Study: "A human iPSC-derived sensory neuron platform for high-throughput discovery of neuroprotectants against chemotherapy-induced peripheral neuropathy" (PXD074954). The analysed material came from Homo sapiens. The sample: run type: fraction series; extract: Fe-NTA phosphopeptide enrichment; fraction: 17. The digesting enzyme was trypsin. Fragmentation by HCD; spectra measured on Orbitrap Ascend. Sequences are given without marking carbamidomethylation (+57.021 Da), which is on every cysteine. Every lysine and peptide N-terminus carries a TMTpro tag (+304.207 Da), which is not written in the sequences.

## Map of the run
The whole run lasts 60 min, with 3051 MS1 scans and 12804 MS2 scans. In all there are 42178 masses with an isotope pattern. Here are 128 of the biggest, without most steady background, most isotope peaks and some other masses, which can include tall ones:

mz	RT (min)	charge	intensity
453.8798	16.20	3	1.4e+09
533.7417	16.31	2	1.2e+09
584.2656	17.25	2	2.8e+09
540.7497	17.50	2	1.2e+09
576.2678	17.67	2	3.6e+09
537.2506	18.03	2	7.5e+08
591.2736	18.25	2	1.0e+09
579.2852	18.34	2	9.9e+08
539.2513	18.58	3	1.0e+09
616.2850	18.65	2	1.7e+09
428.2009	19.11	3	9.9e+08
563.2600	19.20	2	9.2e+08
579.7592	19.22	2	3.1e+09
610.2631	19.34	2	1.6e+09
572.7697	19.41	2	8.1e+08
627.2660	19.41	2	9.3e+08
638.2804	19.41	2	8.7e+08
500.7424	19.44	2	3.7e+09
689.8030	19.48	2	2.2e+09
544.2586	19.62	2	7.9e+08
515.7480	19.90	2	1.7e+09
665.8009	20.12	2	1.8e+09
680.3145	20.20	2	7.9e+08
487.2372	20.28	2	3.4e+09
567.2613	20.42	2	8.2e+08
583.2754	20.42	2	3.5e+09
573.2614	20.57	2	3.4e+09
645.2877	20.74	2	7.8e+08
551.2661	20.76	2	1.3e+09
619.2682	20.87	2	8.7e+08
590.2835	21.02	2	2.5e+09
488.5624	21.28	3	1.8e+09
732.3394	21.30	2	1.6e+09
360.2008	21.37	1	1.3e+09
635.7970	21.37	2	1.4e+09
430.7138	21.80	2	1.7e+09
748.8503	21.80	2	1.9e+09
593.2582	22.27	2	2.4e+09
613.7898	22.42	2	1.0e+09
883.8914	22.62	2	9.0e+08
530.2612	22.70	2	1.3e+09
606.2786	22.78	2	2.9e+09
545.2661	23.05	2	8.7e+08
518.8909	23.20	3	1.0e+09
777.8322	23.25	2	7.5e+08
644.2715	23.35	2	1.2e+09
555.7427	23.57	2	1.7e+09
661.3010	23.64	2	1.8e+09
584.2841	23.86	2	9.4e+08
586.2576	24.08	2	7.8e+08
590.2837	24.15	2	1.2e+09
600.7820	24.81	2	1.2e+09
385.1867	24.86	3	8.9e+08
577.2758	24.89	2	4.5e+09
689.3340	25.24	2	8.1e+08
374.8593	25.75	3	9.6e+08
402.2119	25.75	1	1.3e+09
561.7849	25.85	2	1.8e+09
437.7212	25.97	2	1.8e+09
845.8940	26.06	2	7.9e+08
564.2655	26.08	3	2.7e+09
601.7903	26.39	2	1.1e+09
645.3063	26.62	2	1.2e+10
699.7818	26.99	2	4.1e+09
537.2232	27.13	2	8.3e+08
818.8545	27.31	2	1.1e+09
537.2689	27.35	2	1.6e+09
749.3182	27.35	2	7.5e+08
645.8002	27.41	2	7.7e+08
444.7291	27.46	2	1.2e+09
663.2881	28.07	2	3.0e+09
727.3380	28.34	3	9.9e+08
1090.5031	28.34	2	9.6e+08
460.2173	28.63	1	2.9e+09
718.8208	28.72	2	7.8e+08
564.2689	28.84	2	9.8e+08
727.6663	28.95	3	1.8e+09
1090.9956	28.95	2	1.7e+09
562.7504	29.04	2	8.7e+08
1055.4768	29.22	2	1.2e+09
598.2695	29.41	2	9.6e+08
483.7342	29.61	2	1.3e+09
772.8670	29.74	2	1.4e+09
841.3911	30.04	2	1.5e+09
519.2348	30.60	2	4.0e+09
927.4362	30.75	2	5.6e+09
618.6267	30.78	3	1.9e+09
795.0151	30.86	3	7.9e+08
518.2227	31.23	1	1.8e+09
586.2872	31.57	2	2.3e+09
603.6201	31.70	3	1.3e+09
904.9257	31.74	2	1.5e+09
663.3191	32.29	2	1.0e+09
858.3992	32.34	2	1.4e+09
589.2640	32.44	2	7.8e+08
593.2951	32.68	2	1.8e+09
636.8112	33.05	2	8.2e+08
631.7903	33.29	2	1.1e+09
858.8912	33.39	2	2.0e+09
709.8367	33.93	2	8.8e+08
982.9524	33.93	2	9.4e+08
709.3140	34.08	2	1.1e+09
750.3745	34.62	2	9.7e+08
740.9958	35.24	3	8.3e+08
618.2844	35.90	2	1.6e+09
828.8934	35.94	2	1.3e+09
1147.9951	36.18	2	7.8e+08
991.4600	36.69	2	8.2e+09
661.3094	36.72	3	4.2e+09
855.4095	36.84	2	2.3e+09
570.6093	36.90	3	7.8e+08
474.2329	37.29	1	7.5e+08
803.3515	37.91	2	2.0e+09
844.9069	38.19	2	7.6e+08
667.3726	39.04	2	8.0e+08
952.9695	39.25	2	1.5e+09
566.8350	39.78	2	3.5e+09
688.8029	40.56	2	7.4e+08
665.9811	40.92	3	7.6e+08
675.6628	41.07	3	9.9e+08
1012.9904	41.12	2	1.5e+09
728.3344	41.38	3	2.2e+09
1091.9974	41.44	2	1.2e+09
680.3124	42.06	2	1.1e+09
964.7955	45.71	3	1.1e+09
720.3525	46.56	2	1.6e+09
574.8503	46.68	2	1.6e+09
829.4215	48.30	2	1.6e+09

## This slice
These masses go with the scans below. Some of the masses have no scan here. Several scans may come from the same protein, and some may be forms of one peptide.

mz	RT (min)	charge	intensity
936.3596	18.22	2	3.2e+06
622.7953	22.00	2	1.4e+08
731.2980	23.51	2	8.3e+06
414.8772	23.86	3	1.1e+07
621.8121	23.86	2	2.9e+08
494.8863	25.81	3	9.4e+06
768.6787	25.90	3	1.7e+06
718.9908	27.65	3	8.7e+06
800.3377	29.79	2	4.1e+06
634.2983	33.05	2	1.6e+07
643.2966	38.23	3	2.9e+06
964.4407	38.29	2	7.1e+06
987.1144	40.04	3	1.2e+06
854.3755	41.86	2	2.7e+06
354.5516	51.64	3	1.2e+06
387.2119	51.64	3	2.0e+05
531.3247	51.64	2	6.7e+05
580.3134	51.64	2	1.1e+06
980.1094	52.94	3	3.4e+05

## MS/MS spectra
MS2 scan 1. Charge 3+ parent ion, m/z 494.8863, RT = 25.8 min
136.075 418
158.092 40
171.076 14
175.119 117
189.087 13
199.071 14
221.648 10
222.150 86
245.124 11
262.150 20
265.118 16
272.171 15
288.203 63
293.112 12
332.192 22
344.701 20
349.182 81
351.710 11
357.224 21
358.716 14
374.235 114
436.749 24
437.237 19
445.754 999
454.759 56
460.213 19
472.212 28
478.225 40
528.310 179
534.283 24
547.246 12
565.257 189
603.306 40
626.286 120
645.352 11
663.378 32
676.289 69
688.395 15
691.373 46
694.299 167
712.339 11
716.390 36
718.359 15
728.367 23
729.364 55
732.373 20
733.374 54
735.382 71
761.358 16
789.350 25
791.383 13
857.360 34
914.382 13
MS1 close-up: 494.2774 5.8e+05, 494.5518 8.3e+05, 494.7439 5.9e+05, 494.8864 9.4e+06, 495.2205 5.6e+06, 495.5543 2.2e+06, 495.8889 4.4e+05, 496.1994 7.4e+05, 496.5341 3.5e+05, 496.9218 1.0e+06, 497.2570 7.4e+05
Possible identities: {"S(ph)PGYESESSR": "confident, 99%"}
Source protein: Zinc finger protein 768 (ZNF768, Q9H5H4)
Fragment annotation: Imm-Y 136.075; y1-NH3 158.092; y1 175.119; y2-NH3 245.124; y2 262.150; internal YE-CO 265.118; internal YE 293.112; y3 349.182; y4-H2O 460.213; b1 472.212; y4 478.225; b3-H3PO4 528.310; y5-H2O 547.246; y5 565.257; b3 626.286; y6-H2O 676.289; b4-H3PO4 691.373; y6 694.299; a4 761.358; b4 789.350; y7 857.360; y8 914.382

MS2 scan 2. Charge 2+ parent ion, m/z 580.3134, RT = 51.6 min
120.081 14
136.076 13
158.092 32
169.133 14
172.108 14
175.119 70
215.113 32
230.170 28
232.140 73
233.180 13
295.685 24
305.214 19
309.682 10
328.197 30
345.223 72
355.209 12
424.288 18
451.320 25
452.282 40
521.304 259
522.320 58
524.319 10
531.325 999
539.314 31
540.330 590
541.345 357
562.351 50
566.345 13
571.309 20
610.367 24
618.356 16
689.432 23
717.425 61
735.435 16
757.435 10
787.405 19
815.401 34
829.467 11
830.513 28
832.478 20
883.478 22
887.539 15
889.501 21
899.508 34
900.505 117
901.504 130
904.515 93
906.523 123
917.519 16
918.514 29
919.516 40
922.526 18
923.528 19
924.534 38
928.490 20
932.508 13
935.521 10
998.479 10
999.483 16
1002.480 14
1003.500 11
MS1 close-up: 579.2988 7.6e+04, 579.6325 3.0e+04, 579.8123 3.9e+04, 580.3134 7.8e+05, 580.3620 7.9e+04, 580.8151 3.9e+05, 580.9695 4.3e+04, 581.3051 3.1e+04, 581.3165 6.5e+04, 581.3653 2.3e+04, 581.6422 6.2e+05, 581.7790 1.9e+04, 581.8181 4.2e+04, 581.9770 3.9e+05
Possible identities: {"FS(ph)PVLGR": "confident, 99%"}
Source protein: Aladin (AAAS, Q9NRG9)
Fragment annotation: Imm-F 120.081; y1-NH3 158.092; y1 175.119; y2-NH3 215.113; y2 232.140; cleaved tag 305.214; y3-NH3 328.197; y3 345.223; a1 424.288; b1 452.282; b2-H3PO4 521.304; y5-NH3 524.319; p-H3PO4++ 531.325; y5 541.345; p-H2O++ 571.309; y6-H3PO4 610.367; b3-H3PO4 618.356; b4-H3PO4 717.425; a4 787.405; b4 815.401; b5-H3PO4 830.513; b5 928.490

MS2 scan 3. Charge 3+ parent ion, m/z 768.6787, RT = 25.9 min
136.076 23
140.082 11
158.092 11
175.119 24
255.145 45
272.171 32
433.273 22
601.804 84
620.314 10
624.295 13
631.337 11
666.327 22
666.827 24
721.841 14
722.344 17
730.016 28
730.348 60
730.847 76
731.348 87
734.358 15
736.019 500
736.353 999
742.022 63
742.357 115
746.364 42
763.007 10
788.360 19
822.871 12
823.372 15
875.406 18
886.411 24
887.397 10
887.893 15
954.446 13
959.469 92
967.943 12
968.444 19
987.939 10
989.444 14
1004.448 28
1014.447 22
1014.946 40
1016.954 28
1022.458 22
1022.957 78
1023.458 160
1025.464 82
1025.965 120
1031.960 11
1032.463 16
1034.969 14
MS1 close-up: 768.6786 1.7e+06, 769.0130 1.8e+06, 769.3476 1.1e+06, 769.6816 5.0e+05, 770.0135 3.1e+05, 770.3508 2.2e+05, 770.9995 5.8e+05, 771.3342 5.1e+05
Possible identities: {"QES(ph)DEESRPQNANYPR": "confident, 99%"}
Source protein: Transcription intermediary factor 1-alpha (TRIM24, O15164)
Fragment annotation: Imm-Y 136.076; y1-NH3 158.092; y1 175.119; y2-NH3 255.145; y2 272.171; b1 433.273; y10++ 601.804; y5 620.314; b8-H3PO4++ 624.295; b3-H3PO4 631.337; y11++ 666.327; y11++ iso1 666.827; y12-H2O++ 721.841; y12-H2O++ iso1 722.344; y12++ 730.847; y12++ iso1 731.348; y6 734.358; p-H3PO4+++ 736.019; p-H3PO4+++ iso1 736.353; b4-H3PO4 746.364; p-NH3+++ 763.007; y13++ 788.360; y14-H3PO4++ 822.871; y14-H3PO4++ iso1 823.372; b5-H3PO4 875.406; b13-H3PO4++ 886.411; y15-H3PO4++ 887.397; y15-H3PO4++ iso1 887.893; y8 959.469; b14-H3PO4++ 967.943; b14-H3PO4++ iso1 968.444; b6-H3PO4 1004.448

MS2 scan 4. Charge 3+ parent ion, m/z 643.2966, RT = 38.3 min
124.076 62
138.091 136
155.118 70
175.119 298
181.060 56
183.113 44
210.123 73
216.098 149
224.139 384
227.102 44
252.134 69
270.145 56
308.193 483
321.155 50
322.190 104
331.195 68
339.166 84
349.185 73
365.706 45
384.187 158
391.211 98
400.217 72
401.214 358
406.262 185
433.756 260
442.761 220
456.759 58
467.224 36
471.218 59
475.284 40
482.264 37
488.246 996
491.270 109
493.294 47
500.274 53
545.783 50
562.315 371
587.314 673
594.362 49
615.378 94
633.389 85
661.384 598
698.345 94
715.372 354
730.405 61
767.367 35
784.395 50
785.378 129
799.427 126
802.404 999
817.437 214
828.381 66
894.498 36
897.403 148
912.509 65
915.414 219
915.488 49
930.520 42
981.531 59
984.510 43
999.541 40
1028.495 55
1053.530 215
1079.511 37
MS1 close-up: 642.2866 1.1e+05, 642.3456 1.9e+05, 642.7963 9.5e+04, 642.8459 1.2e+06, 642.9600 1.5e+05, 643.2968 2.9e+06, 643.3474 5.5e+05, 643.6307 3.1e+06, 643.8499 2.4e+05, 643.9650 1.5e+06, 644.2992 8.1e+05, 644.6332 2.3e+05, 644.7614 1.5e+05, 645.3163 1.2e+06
Possible identities: {"TSS(ph)VS(ph)SISQVSPER": "fairly confident, 85%", "TSS(ph)VSS(ph)ISQVSPER": "doubtful, 10%"}
The doubt is over which residue is modified.
Source protein: Phosphatidylinositol 4-kinase alpha (PI4KA, P42356)
Fragment annotation (best match): y1 175.119; internal SQ 216.098; internal PE 227.102; y6-H2O++ 349.185; y3-NH3 384.187; y3 401.214; b1 406.262; y4-NH3 471.218; b2-H2O 475.284; y4 488.246; b2 493.294; b3-H3PO4 562.315; y5 587.314; b4-H3PO4 661.384; y6-NH3 698.345; y6 715.372; y7-H2O 784.395; y7-NH3 785.378; y7 802.404; b5-H3PO4 828.381; b6-H3PO4 915.414; y8 915.488; y9-H2O 984.510; b7-H3PO4 1028.495

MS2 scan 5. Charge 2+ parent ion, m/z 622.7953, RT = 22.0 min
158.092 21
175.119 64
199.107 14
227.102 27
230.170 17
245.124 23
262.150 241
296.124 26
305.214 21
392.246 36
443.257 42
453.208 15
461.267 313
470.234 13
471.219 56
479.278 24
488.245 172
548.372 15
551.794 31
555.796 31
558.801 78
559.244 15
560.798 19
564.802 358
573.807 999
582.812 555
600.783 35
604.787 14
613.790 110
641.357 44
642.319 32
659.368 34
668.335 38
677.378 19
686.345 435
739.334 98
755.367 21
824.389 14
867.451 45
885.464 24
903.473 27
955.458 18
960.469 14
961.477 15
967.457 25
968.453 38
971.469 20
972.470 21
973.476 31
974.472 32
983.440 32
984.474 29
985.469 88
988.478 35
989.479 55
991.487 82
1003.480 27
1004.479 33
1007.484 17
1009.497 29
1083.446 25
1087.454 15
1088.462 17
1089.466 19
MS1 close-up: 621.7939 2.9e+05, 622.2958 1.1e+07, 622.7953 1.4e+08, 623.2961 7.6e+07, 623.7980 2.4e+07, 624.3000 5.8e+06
Possible identities: {"SS(ph)PTPESR": "confident, 99%"}
Source protein: Zinc finger protein 784 (ZNF784, Q8NCA9)
Fragment annotation: y1-NH3 158.092; y1 175.119; internal PT 199.107; internal PE 227.102; y2-NH3 245.124; y2 262.150; cleaved tag 305.214; b1 392.246; b2-H3PO4 461.267; y4-H2O 470.234; y4-NH3 471.219; y4 488.245; b2 559.244; p-H3PO4++ 573.807; p-H2O++ 613.790; b4-H3PO4 659.368; y6-H2O 668.335; y6 686.345; b4-H2O 739.334; y7-H3PO4 755.367; b6-H3PO4 885.464; b6 983.440

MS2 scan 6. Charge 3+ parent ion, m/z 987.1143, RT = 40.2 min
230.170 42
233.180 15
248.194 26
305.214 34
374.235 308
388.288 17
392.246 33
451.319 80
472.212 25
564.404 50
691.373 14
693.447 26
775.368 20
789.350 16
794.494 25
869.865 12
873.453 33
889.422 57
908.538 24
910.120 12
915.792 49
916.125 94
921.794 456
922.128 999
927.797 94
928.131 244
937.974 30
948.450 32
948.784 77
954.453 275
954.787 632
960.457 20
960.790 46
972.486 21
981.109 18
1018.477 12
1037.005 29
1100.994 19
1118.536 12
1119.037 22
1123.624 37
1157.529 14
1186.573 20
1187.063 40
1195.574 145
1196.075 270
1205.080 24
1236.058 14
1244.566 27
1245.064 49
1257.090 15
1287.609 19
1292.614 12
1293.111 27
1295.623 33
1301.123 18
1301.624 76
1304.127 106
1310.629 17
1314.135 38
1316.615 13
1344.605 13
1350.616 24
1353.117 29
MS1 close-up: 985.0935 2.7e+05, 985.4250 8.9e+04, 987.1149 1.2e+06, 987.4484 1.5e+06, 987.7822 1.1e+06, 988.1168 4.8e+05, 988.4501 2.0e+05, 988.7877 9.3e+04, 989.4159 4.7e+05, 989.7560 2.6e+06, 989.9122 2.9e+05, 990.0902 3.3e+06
Possible identities: {"S(ph)PGYES(ph)ESSRYESQNTELK": "fairly confident, 95%"}
Source protein: Zinc finger protein 768 (ZNF768, Q9H5H4)
Fragment annotation: cleaved tag 305.214; y1 451.319; b1 472.212; y2 564.404; b4-H3PO4 691.373; y3 693.447; b4 789.350; y4 794.494; b12-H3PO4++ 869.865; y12++ 873.453; y5 908.538; y13++ 937.974; p-H3PO4+++ 954.453; p-H3PO4+++ iso1 954.787; y14-H3PO4++ 972.486; p-H2O+++ 981.109; y15-H3PO4++ 1037.005; y16-H3PO4++ 1118.536; y16-H3PO4++ iso1 1119.037; y7 1123.624; y18-H3PO4++ 1195.574; y18-H3PO4++ iso1 1196.075; y18-NH3++ 1236.058; y18++ 1244.566; y18++ iso1 1245.064

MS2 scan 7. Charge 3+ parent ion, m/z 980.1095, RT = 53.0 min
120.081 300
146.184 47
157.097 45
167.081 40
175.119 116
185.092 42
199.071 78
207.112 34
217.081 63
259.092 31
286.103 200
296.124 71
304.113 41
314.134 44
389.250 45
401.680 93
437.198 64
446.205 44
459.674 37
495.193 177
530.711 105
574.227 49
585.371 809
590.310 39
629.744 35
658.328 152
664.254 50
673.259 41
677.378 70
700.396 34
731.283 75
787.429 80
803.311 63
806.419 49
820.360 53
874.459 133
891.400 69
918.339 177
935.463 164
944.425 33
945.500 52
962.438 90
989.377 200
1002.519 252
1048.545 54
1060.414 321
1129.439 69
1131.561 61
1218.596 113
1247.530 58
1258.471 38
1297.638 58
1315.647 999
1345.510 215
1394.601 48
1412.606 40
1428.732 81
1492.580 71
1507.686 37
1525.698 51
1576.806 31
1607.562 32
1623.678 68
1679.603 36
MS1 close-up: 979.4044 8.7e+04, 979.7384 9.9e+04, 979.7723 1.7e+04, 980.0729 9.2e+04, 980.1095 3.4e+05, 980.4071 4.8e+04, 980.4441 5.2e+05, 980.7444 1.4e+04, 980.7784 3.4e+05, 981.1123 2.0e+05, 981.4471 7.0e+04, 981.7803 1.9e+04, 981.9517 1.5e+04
Possible identities: {"SS(ph)EDDAASESFLPSEGASSDPVTLR": "tentative, 55%", "S(ph)SEDDAASESFLPSEGASSDPVTLR": "tentative, 40%"}
The doubt is over which residue is modified.
Source protein: E3 ubiquitin-protein ligase AMFR (AMFR, Q9UKV5)
Fragment annotation (best match): Imm-F 120.081; internal PS-CO 157.097; internal PS-H2O 167.081; y1 175.119; internal PS 185.092; internal SE-H2O 199.071; internal SE 217.081; internal SES-H2O 286.103; internal PSE-H2O 296.124; internal SES 304.113; internal PSE 314.134; y3 389.250; y5 585.371; b3-H3PO4 590.310; y13++ 658.328; y6 700.396; y7 787.429; b4 803.311; b5-H3PO4 820.360; y8 874.459; b6-H3PO4 891.400; b5 918.339; y9 945.500; b7-H3PO4 962.438; b6 989.377; y10 1002.519; b7 1060.414; b8-H2O 1129.439; y11 1131.561; y12 1218.596; b9-H2O 1258.471; y13-H2O 1297.638; y13 1315.647; b10-H2O 1345.510; b11-H3PO4 1412.606; y14 1428.732; b11-H2O 1492.580; b12-H3PO4 1525.698; b12 1623.678

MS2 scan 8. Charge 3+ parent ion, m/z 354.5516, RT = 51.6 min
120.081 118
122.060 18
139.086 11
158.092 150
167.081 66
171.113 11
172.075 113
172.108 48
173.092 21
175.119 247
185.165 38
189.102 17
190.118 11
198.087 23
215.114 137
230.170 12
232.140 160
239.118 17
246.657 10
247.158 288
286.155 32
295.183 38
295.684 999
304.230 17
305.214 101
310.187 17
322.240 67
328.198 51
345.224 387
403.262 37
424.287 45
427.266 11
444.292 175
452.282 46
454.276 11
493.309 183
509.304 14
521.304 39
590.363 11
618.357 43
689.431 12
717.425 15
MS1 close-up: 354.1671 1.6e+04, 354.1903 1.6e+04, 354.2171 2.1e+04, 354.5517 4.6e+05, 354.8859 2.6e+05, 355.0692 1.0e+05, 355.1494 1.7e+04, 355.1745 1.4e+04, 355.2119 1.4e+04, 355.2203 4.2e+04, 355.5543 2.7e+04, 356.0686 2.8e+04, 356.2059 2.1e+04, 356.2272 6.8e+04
Relative to scan 2, the neutral mass is about 97.98 Da lighter. The peaks in common include that scan's b1, y1, y2 and y3. Moved by the same mass: that scan's b4 to 717.425.
Possible identities: {"FS(-h2o)PVLGR": "fairly confident, 90%"}
Source protein: Aladin (AAAS, Q9NRG9)
Fragment annotation: Imm-F 120.081; internal S(-h2o)P-CO 139.086; y1-NH3 158.092; internal S(-h2o)P 167.081; internal LG 171.113; y1 175.119; y2-NH3 215.114; y2 232.140; cleaved tag 305.214; y3-NH3 328.198; y3 345.224; a1 424.287; y4-NH3 427.266; y4 444.292; b1 452.282; a2 493.309; b2 521.304; a3 590.363; b3 618.357; a4 689.431; b4 717.425

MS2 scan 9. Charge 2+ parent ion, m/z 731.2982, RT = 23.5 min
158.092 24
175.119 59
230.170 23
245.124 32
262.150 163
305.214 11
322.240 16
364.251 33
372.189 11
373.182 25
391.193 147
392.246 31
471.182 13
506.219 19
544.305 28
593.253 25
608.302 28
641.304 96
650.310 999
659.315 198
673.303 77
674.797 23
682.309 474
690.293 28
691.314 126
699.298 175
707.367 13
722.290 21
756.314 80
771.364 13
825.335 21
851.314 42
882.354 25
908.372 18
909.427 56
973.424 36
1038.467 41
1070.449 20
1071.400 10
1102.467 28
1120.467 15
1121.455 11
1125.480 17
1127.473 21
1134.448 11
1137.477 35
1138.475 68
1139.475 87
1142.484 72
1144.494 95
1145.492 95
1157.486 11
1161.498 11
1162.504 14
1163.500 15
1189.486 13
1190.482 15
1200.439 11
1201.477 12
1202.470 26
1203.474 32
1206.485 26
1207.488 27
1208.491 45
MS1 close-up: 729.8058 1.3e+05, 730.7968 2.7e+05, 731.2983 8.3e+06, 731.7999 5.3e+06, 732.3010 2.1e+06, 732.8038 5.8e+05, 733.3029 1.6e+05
Possible identities: {"SM(ox)S(ph)YSDESR": "confident, 98%"}
Source protein: Serine/threonine-protein kinase SMG1 (SMG1, Q96Q15)
Fragment annotation: y1-NH3 158.092; y1 175.119; y2-NH3 245.124; y2 262.150; cleaved tag 305.214; a1 364.251; y3-H2O 373.182; y3 391.193; b1 392.246; y4 506.219; y5 593.253; b3-H3PO4 608.302; p-H3PO4++ 682.309; p-CH4SO++ 699.298; p-H2O++ 722.290; y6 756.314; b4-H3PO4 771.364; y7-H3PO4 825.335; b6-H3PO4 973.424; b6 1071.400; b7-H3PO4 1102.467; b7 1200.439

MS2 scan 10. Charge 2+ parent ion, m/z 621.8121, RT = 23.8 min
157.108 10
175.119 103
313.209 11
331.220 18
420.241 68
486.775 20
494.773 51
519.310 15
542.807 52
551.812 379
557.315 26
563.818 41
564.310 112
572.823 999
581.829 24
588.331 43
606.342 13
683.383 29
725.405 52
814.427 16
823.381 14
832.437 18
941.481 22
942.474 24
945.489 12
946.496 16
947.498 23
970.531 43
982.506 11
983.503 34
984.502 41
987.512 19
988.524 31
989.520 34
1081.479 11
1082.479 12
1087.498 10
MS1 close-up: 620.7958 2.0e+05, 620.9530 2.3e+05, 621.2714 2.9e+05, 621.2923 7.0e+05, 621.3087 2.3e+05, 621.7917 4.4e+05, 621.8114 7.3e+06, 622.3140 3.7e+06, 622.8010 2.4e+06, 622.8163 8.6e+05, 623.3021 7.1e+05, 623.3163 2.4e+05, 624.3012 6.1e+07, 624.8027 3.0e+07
Possible identities: {"DVS(ph)PERR": "confident, 99%"}
Source protein: Membrane-associated guanylate kinase, WW and PDZ domain-containing protein 1 (MAGI1, Q96QZ7)
Fragment annotation: y1-H2O 157.108; y1 175.119; y2-H2O 313.209; y2 331.220; b1 420.241; b2 519.310; y4 557.315; p-H3PO4++ 572.823; b3-H3PO4 588.331; y6-H3PO4 725.405; b5-H3PO4 814.427; y6 823.381; b6-H3PO4 970.531

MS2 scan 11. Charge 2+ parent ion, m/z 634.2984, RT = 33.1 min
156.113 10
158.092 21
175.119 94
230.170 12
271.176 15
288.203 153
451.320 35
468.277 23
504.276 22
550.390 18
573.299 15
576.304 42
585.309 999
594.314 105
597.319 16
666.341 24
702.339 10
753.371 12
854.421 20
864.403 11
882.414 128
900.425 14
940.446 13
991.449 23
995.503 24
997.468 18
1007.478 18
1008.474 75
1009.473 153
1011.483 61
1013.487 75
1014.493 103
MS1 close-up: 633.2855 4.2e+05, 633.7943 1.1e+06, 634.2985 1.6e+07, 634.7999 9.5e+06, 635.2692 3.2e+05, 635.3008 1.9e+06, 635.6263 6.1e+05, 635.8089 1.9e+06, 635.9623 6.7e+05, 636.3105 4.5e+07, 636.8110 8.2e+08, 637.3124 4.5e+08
Possible identities: {"YES(ph)SEIR": "confident, 98%"}
Source protein: Protein disulfide isomerase CRELD2 (CRELD2, Q6UXH1)
Fragment annotation: y1-NH3 158.092; y1 175.119; y2-NH3 271.176; y2 288.203; b1 468.277; y4 504.276; y5-H3PO4 573.299; p-H3PO4++ 585.309; b2 597.319; b3-H3PO4 666.341; y6-H3PO4 702.339; b4-H3PO4 753.371; b5-H3PO4 882.414; b6-H3PO4 995.503

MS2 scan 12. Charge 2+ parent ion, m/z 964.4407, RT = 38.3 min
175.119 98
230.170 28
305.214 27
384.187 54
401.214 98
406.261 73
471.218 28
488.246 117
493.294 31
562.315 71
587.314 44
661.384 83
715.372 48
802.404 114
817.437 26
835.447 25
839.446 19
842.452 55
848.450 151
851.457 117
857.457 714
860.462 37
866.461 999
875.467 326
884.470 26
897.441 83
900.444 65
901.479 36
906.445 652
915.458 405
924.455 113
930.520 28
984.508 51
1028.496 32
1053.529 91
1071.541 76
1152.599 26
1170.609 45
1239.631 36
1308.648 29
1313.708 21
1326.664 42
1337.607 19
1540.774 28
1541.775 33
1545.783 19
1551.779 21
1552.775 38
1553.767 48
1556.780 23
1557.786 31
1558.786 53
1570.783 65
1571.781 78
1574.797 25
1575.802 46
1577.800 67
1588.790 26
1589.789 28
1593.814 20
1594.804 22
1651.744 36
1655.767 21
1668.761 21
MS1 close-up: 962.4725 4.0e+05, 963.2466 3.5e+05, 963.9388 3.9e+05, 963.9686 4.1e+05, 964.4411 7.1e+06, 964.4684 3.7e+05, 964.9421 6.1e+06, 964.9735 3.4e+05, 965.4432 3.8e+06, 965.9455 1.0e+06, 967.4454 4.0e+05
Same neutral mass as scan 4, at another charge and at about the same time. A modification may sit on another residue here, which would move the fragments between the two sites. The peaks in common include that scan's b1, b2, y1, y3, y4, y5, y6 and y7.
Possible identities: {"TSS(ph)VSS(ph)ISQVSPER": "leaning, 75%", "TSS(ph)VS(ph)SISQVSPER": "doubtful, 10%", "TSS(ph)VSSIS(ph)QVSPER": "doubtful, 10%"}
The doubt is over which residue is modified.
Source protein: Phosphatidylinositol 4-kinase alpha (PI4KA, P42356)
Fragment annotation (best match): y1 175.119; cleaved tag 305.214; y3-NH3 384.187; y3 401.214; b1 406.261; y4-NH3 471.218; y4 488.246; b2 493.294; b3-H3PO4 562.315; y5 587.314; b4-H3PO4 661.384; y6 715.372; y7 802.404; p-H3PO4++ 915.458; y9-H3PO4 984.508; b7-H3PO4 1028.496; y10-H3PO4 1071.541; y11-H3PO4 1170.609; y12-H3PO4 1337.607

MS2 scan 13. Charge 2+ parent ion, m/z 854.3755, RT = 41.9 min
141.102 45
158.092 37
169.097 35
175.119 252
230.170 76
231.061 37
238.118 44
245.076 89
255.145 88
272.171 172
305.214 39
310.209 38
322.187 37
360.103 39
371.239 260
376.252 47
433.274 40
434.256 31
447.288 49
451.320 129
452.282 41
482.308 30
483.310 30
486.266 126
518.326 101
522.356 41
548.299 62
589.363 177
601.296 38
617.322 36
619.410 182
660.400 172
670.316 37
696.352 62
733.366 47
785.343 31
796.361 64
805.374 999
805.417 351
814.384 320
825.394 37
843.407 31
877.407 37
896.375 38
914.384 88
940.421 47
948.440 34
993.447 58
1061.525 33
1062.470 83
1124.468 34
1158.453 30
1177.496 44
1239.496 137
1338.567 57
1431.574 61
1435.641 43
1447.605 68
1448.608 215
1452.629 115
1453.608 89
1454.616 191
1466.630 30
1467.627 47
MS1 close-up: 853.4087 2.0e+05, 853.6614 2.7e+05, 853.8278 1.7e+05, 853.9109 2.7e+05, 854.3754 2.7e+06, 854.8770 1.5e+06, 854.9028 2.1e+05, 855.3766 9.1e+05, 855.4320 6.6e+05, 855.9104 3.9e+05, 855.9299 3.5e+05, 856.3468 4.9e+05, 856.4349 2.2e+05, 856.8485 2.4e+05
Possible identities: {"QDS(ph)MEALQMDR": "confident, 99%"}
Source protein: TRAF3-interacting protein 1 (TRAF3IP1, Q8TDR0)
Fragment annotation: y1-NH3 158.092; y1 175.119; cleaved tag 305.214; b1 433.274; b2 548.299; b3-H3PO4 617.322; y6 733.366; b5-H3PO4 877.407; b6-H3PO4 948.440; y8 993.447; b7-H3PO4 1061.525; y9-H3PO4 1062.470; y10-H3PO4 1177.496; b10-H3PO4 1435.641

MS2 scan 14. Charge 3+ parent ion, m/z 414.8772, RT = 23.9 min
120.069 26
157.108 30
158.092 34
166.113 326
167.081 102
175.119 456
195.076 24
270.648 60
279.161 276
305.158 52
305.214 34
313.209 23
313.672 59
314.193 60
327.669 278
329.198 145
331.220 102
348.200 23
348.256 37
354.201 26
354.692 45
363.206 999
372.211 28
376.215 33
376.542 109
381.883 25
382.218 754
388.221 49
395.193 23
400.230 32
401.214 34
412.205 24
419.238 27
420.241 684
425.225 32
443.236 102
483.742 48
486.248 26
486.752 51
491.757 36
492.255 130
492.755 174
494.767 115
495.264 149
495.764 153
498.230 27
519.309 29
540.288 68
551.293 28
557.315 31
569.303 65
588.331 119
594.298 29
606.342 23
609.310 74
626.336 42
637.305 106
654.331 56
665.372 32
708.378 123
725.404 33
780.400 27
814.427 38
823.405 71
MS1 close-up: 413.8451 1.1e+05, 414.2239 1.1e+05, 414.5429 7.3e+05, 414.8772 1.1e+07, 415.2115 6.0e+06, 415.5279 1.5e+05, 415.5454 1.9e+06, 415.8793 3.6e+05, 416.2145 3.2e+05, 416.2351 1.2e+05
The same neutral mass as scan 10, at another charge and at about the same time. The peaks in common include scan 10's b1, b2, y1, y2 and y4.
Possible identities: {"DVS(ph)PERR": "confident, 99%"}
Source protein: Membrane-associated guanylate kinase, WW and PDZ domain-containing protein 1 (MAGI1, Q96QZ7)
Fragment annotation: y1-H2O 157.108; y1-NH3 158.092; y2++ 166.113; y1 175.119; y4-NH3++ 270.648; y4++ 279.161; cleaved tag 305.214; y2-H2O 313.209; y5-H3PO4++ 313.672; y2-NH3 314.193; y2 331.220; y6-H3PO4++ 363.206; p-H3PO4+++ 382.218; b1 420.241; y3-NH3 443.236; b2 519.309; y4-NH3 540.288; y4 557.315; b3-H3PO4 588.331; y5-H3PO4 626.336; y6-H3PO4 725.404; b5-H3PO4 814.427

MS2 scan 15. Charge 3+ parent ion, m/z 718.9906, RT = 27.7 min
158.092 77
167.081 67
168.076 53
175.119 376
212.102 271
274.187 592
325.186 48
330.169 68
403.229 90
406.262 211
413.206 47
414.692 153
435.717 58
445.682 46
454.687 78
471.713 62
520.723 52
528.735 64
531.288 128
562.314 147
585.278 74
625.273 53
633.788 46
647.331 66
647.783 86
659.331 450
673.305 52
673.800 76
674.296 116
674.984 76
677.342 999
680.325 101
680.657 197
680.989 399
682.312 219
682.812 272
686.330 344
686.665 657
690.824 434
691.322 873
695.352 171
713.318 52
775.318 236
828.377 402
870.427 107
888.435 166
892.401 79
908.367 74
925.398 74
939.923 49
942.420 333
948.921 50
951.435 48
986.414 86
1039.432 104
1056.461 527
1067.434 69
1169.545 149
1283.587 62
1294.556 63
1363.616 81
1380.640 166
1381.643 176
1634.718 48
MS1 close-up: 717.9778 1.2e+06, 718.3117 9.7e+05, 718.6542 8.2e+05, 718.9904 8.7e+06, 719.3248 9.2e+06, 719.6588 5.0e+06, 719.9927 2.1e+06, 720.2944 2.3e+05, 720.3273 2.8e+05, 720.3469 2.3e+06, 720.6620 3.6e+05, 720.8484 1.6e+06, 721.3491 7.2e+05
Possible identities: {"TS(ph)SDPNLNNHCQEVR": "leaning, 65%", "TSS(ph)DPNLNNHCQEVR": "doubtful, 30%"}
The doubt is over which residue is modified.
Source protein: Phosphatidylinositol-3,5-bisphosphate 3-phosphatase MTMR4 (MTMR4, Q9NYA4)
Fragment annotation (best match): y1-NH3 158.092; y1 175.119; internal PN 212.102; y2 274.187; internal PNL 325.186; y3 403.229; b1 406.262; y6++ 414.692; y7++ 471.713; y8++ 528.735; y4 531.288; b3-H3PO4 562.314; y9++ 585.278; y10-NH3++ 633.788; y5-H2O 673.305; y5-NH3 674.296; b4-H3PO4 677.342; y11-NH3++ 682.312; y11-NH3++ iso1 682.812; p-H3PO4+++ 686.330; p-H3PO4+++ iso1 686.665; y11++ 690.824; y5 691.322; p-NH3+++ 713.318; b4 775.318; y6 828.377; b6-H3PO4 888.435; b13-H3PO4++ 892.401; y7-NH3 925.398; y7 942.420; b6 986.414; y8-NH3 1039.432; y8 1056.461; y9 1169.545; y10 1283.587; y11-NH3 1363.616; y11 1380.640; y11 iso1 1381.643

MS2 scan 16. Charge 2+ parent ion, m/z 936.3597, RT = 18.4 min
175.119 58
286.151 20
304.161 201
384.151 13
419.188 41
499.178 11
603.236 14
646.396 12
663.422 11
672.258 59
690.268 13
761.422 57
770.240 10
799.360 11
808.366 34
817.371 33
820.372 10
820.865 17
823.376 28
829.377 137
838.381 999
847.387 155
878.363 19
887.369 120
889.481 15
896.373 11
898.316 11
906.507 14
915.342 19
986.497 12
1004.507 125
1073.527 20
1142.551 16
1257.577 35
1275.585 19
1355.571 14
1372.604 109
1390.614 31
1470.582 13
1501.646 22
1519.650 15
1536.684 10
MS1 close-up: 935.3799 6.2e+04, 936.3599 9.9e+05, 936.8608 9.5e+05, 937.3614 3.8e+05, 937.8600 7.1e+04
Possible identities: {"ANRDQDS(ph)S(ph)DDER": "confident, 99%"}
Source protein: DDB1- and CUL4-associated factor 8 (DCAF8, Q5TAQ9)
Fragment annotation: y1 175.119; y2-H2O 286.151; y2 304.161; y3 419.188; y5-H3PO4 603.236; b3 646.396; b4 761.422; y6-H3PO4 770.240; p-H3PO4++ 887.369; b5 889.481; b6-H2O 986.497; b6 1004.507; b7-H3PO4 1073.527; b10-H3PO4 1470.582

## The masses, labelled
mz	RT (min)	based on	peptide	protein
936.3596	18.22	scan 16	ANRDQDS(ph)S(ph)DDER	DCAF8
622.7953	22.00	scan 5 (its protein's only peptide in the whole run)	SS(ph)PTPESR	ZNF784 (rests on one peptide)
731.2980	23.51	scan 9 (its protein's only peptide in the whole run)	SM(ox)S(ph)YSDESR	SMG1 (rests on one peptide)
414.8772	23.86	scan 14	DVS(ph)PERR	MAGI1
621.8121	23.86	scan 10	DVS(ph)PERR	MAGI1
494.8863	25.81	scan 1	S(ph)PGYESESSR	ZNF768
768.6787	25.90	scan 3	QES(ph)DEESRPQNANYPR	TRIM24
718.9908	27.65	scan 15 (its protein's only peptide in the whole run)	TS(ph)SDPNLNNHCQEVR (site uncertain)	MTMR4 (rests on one peptide)
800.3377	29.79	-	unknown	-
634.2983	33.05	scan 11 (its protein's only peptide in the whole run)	YES(ph)SEIR	CRELD2 (rests on one peptide)
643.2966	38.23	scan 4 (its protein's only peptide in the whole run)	TSS(ph)VS(ph)SISQVSPER (site uncertain)	PI4KA (rests on one peptide)
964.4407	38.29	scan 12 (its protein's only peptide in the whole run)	TSS(ph)VSS(ph)ISQVSPER (site uncertain)	PI4KA (rests on one peptide)
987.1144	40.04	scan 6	S(ph)PGYES(ph)ESSRYESQNTELK	ZNF768
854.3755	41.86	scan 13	QDS(ph)MEALQMDR	TRAF3IP1
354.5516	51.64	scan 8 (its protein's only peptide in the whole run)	FS(-h2o)PVLGR	AAAS (rests on one peptide)
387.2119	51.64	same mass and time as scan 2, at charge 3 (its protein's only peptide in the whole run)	FS(ph)PVLGR	AAAS (rests on one peptide)
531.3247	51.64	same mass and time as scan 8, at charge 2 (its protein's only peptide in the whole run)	FS(-h2o)PVLGR	AAAS (rests on one peptide)
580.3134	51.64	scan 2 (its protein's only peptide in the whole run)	FS(ph)PVLGR	AAAS (rests on one peptide)
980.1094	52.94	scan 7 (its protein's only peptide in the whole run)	SS(ph)EDDAASESFLPSEGASSDPVTLR (site uncertain)	AMFR (rests on one peptide)

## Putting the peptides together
- Scans 1 and 6: 2 peptides of Zinc finger protein 768 (ZNF768, Q9H5H4). These scans cover residues 139-157 of its 540 residues.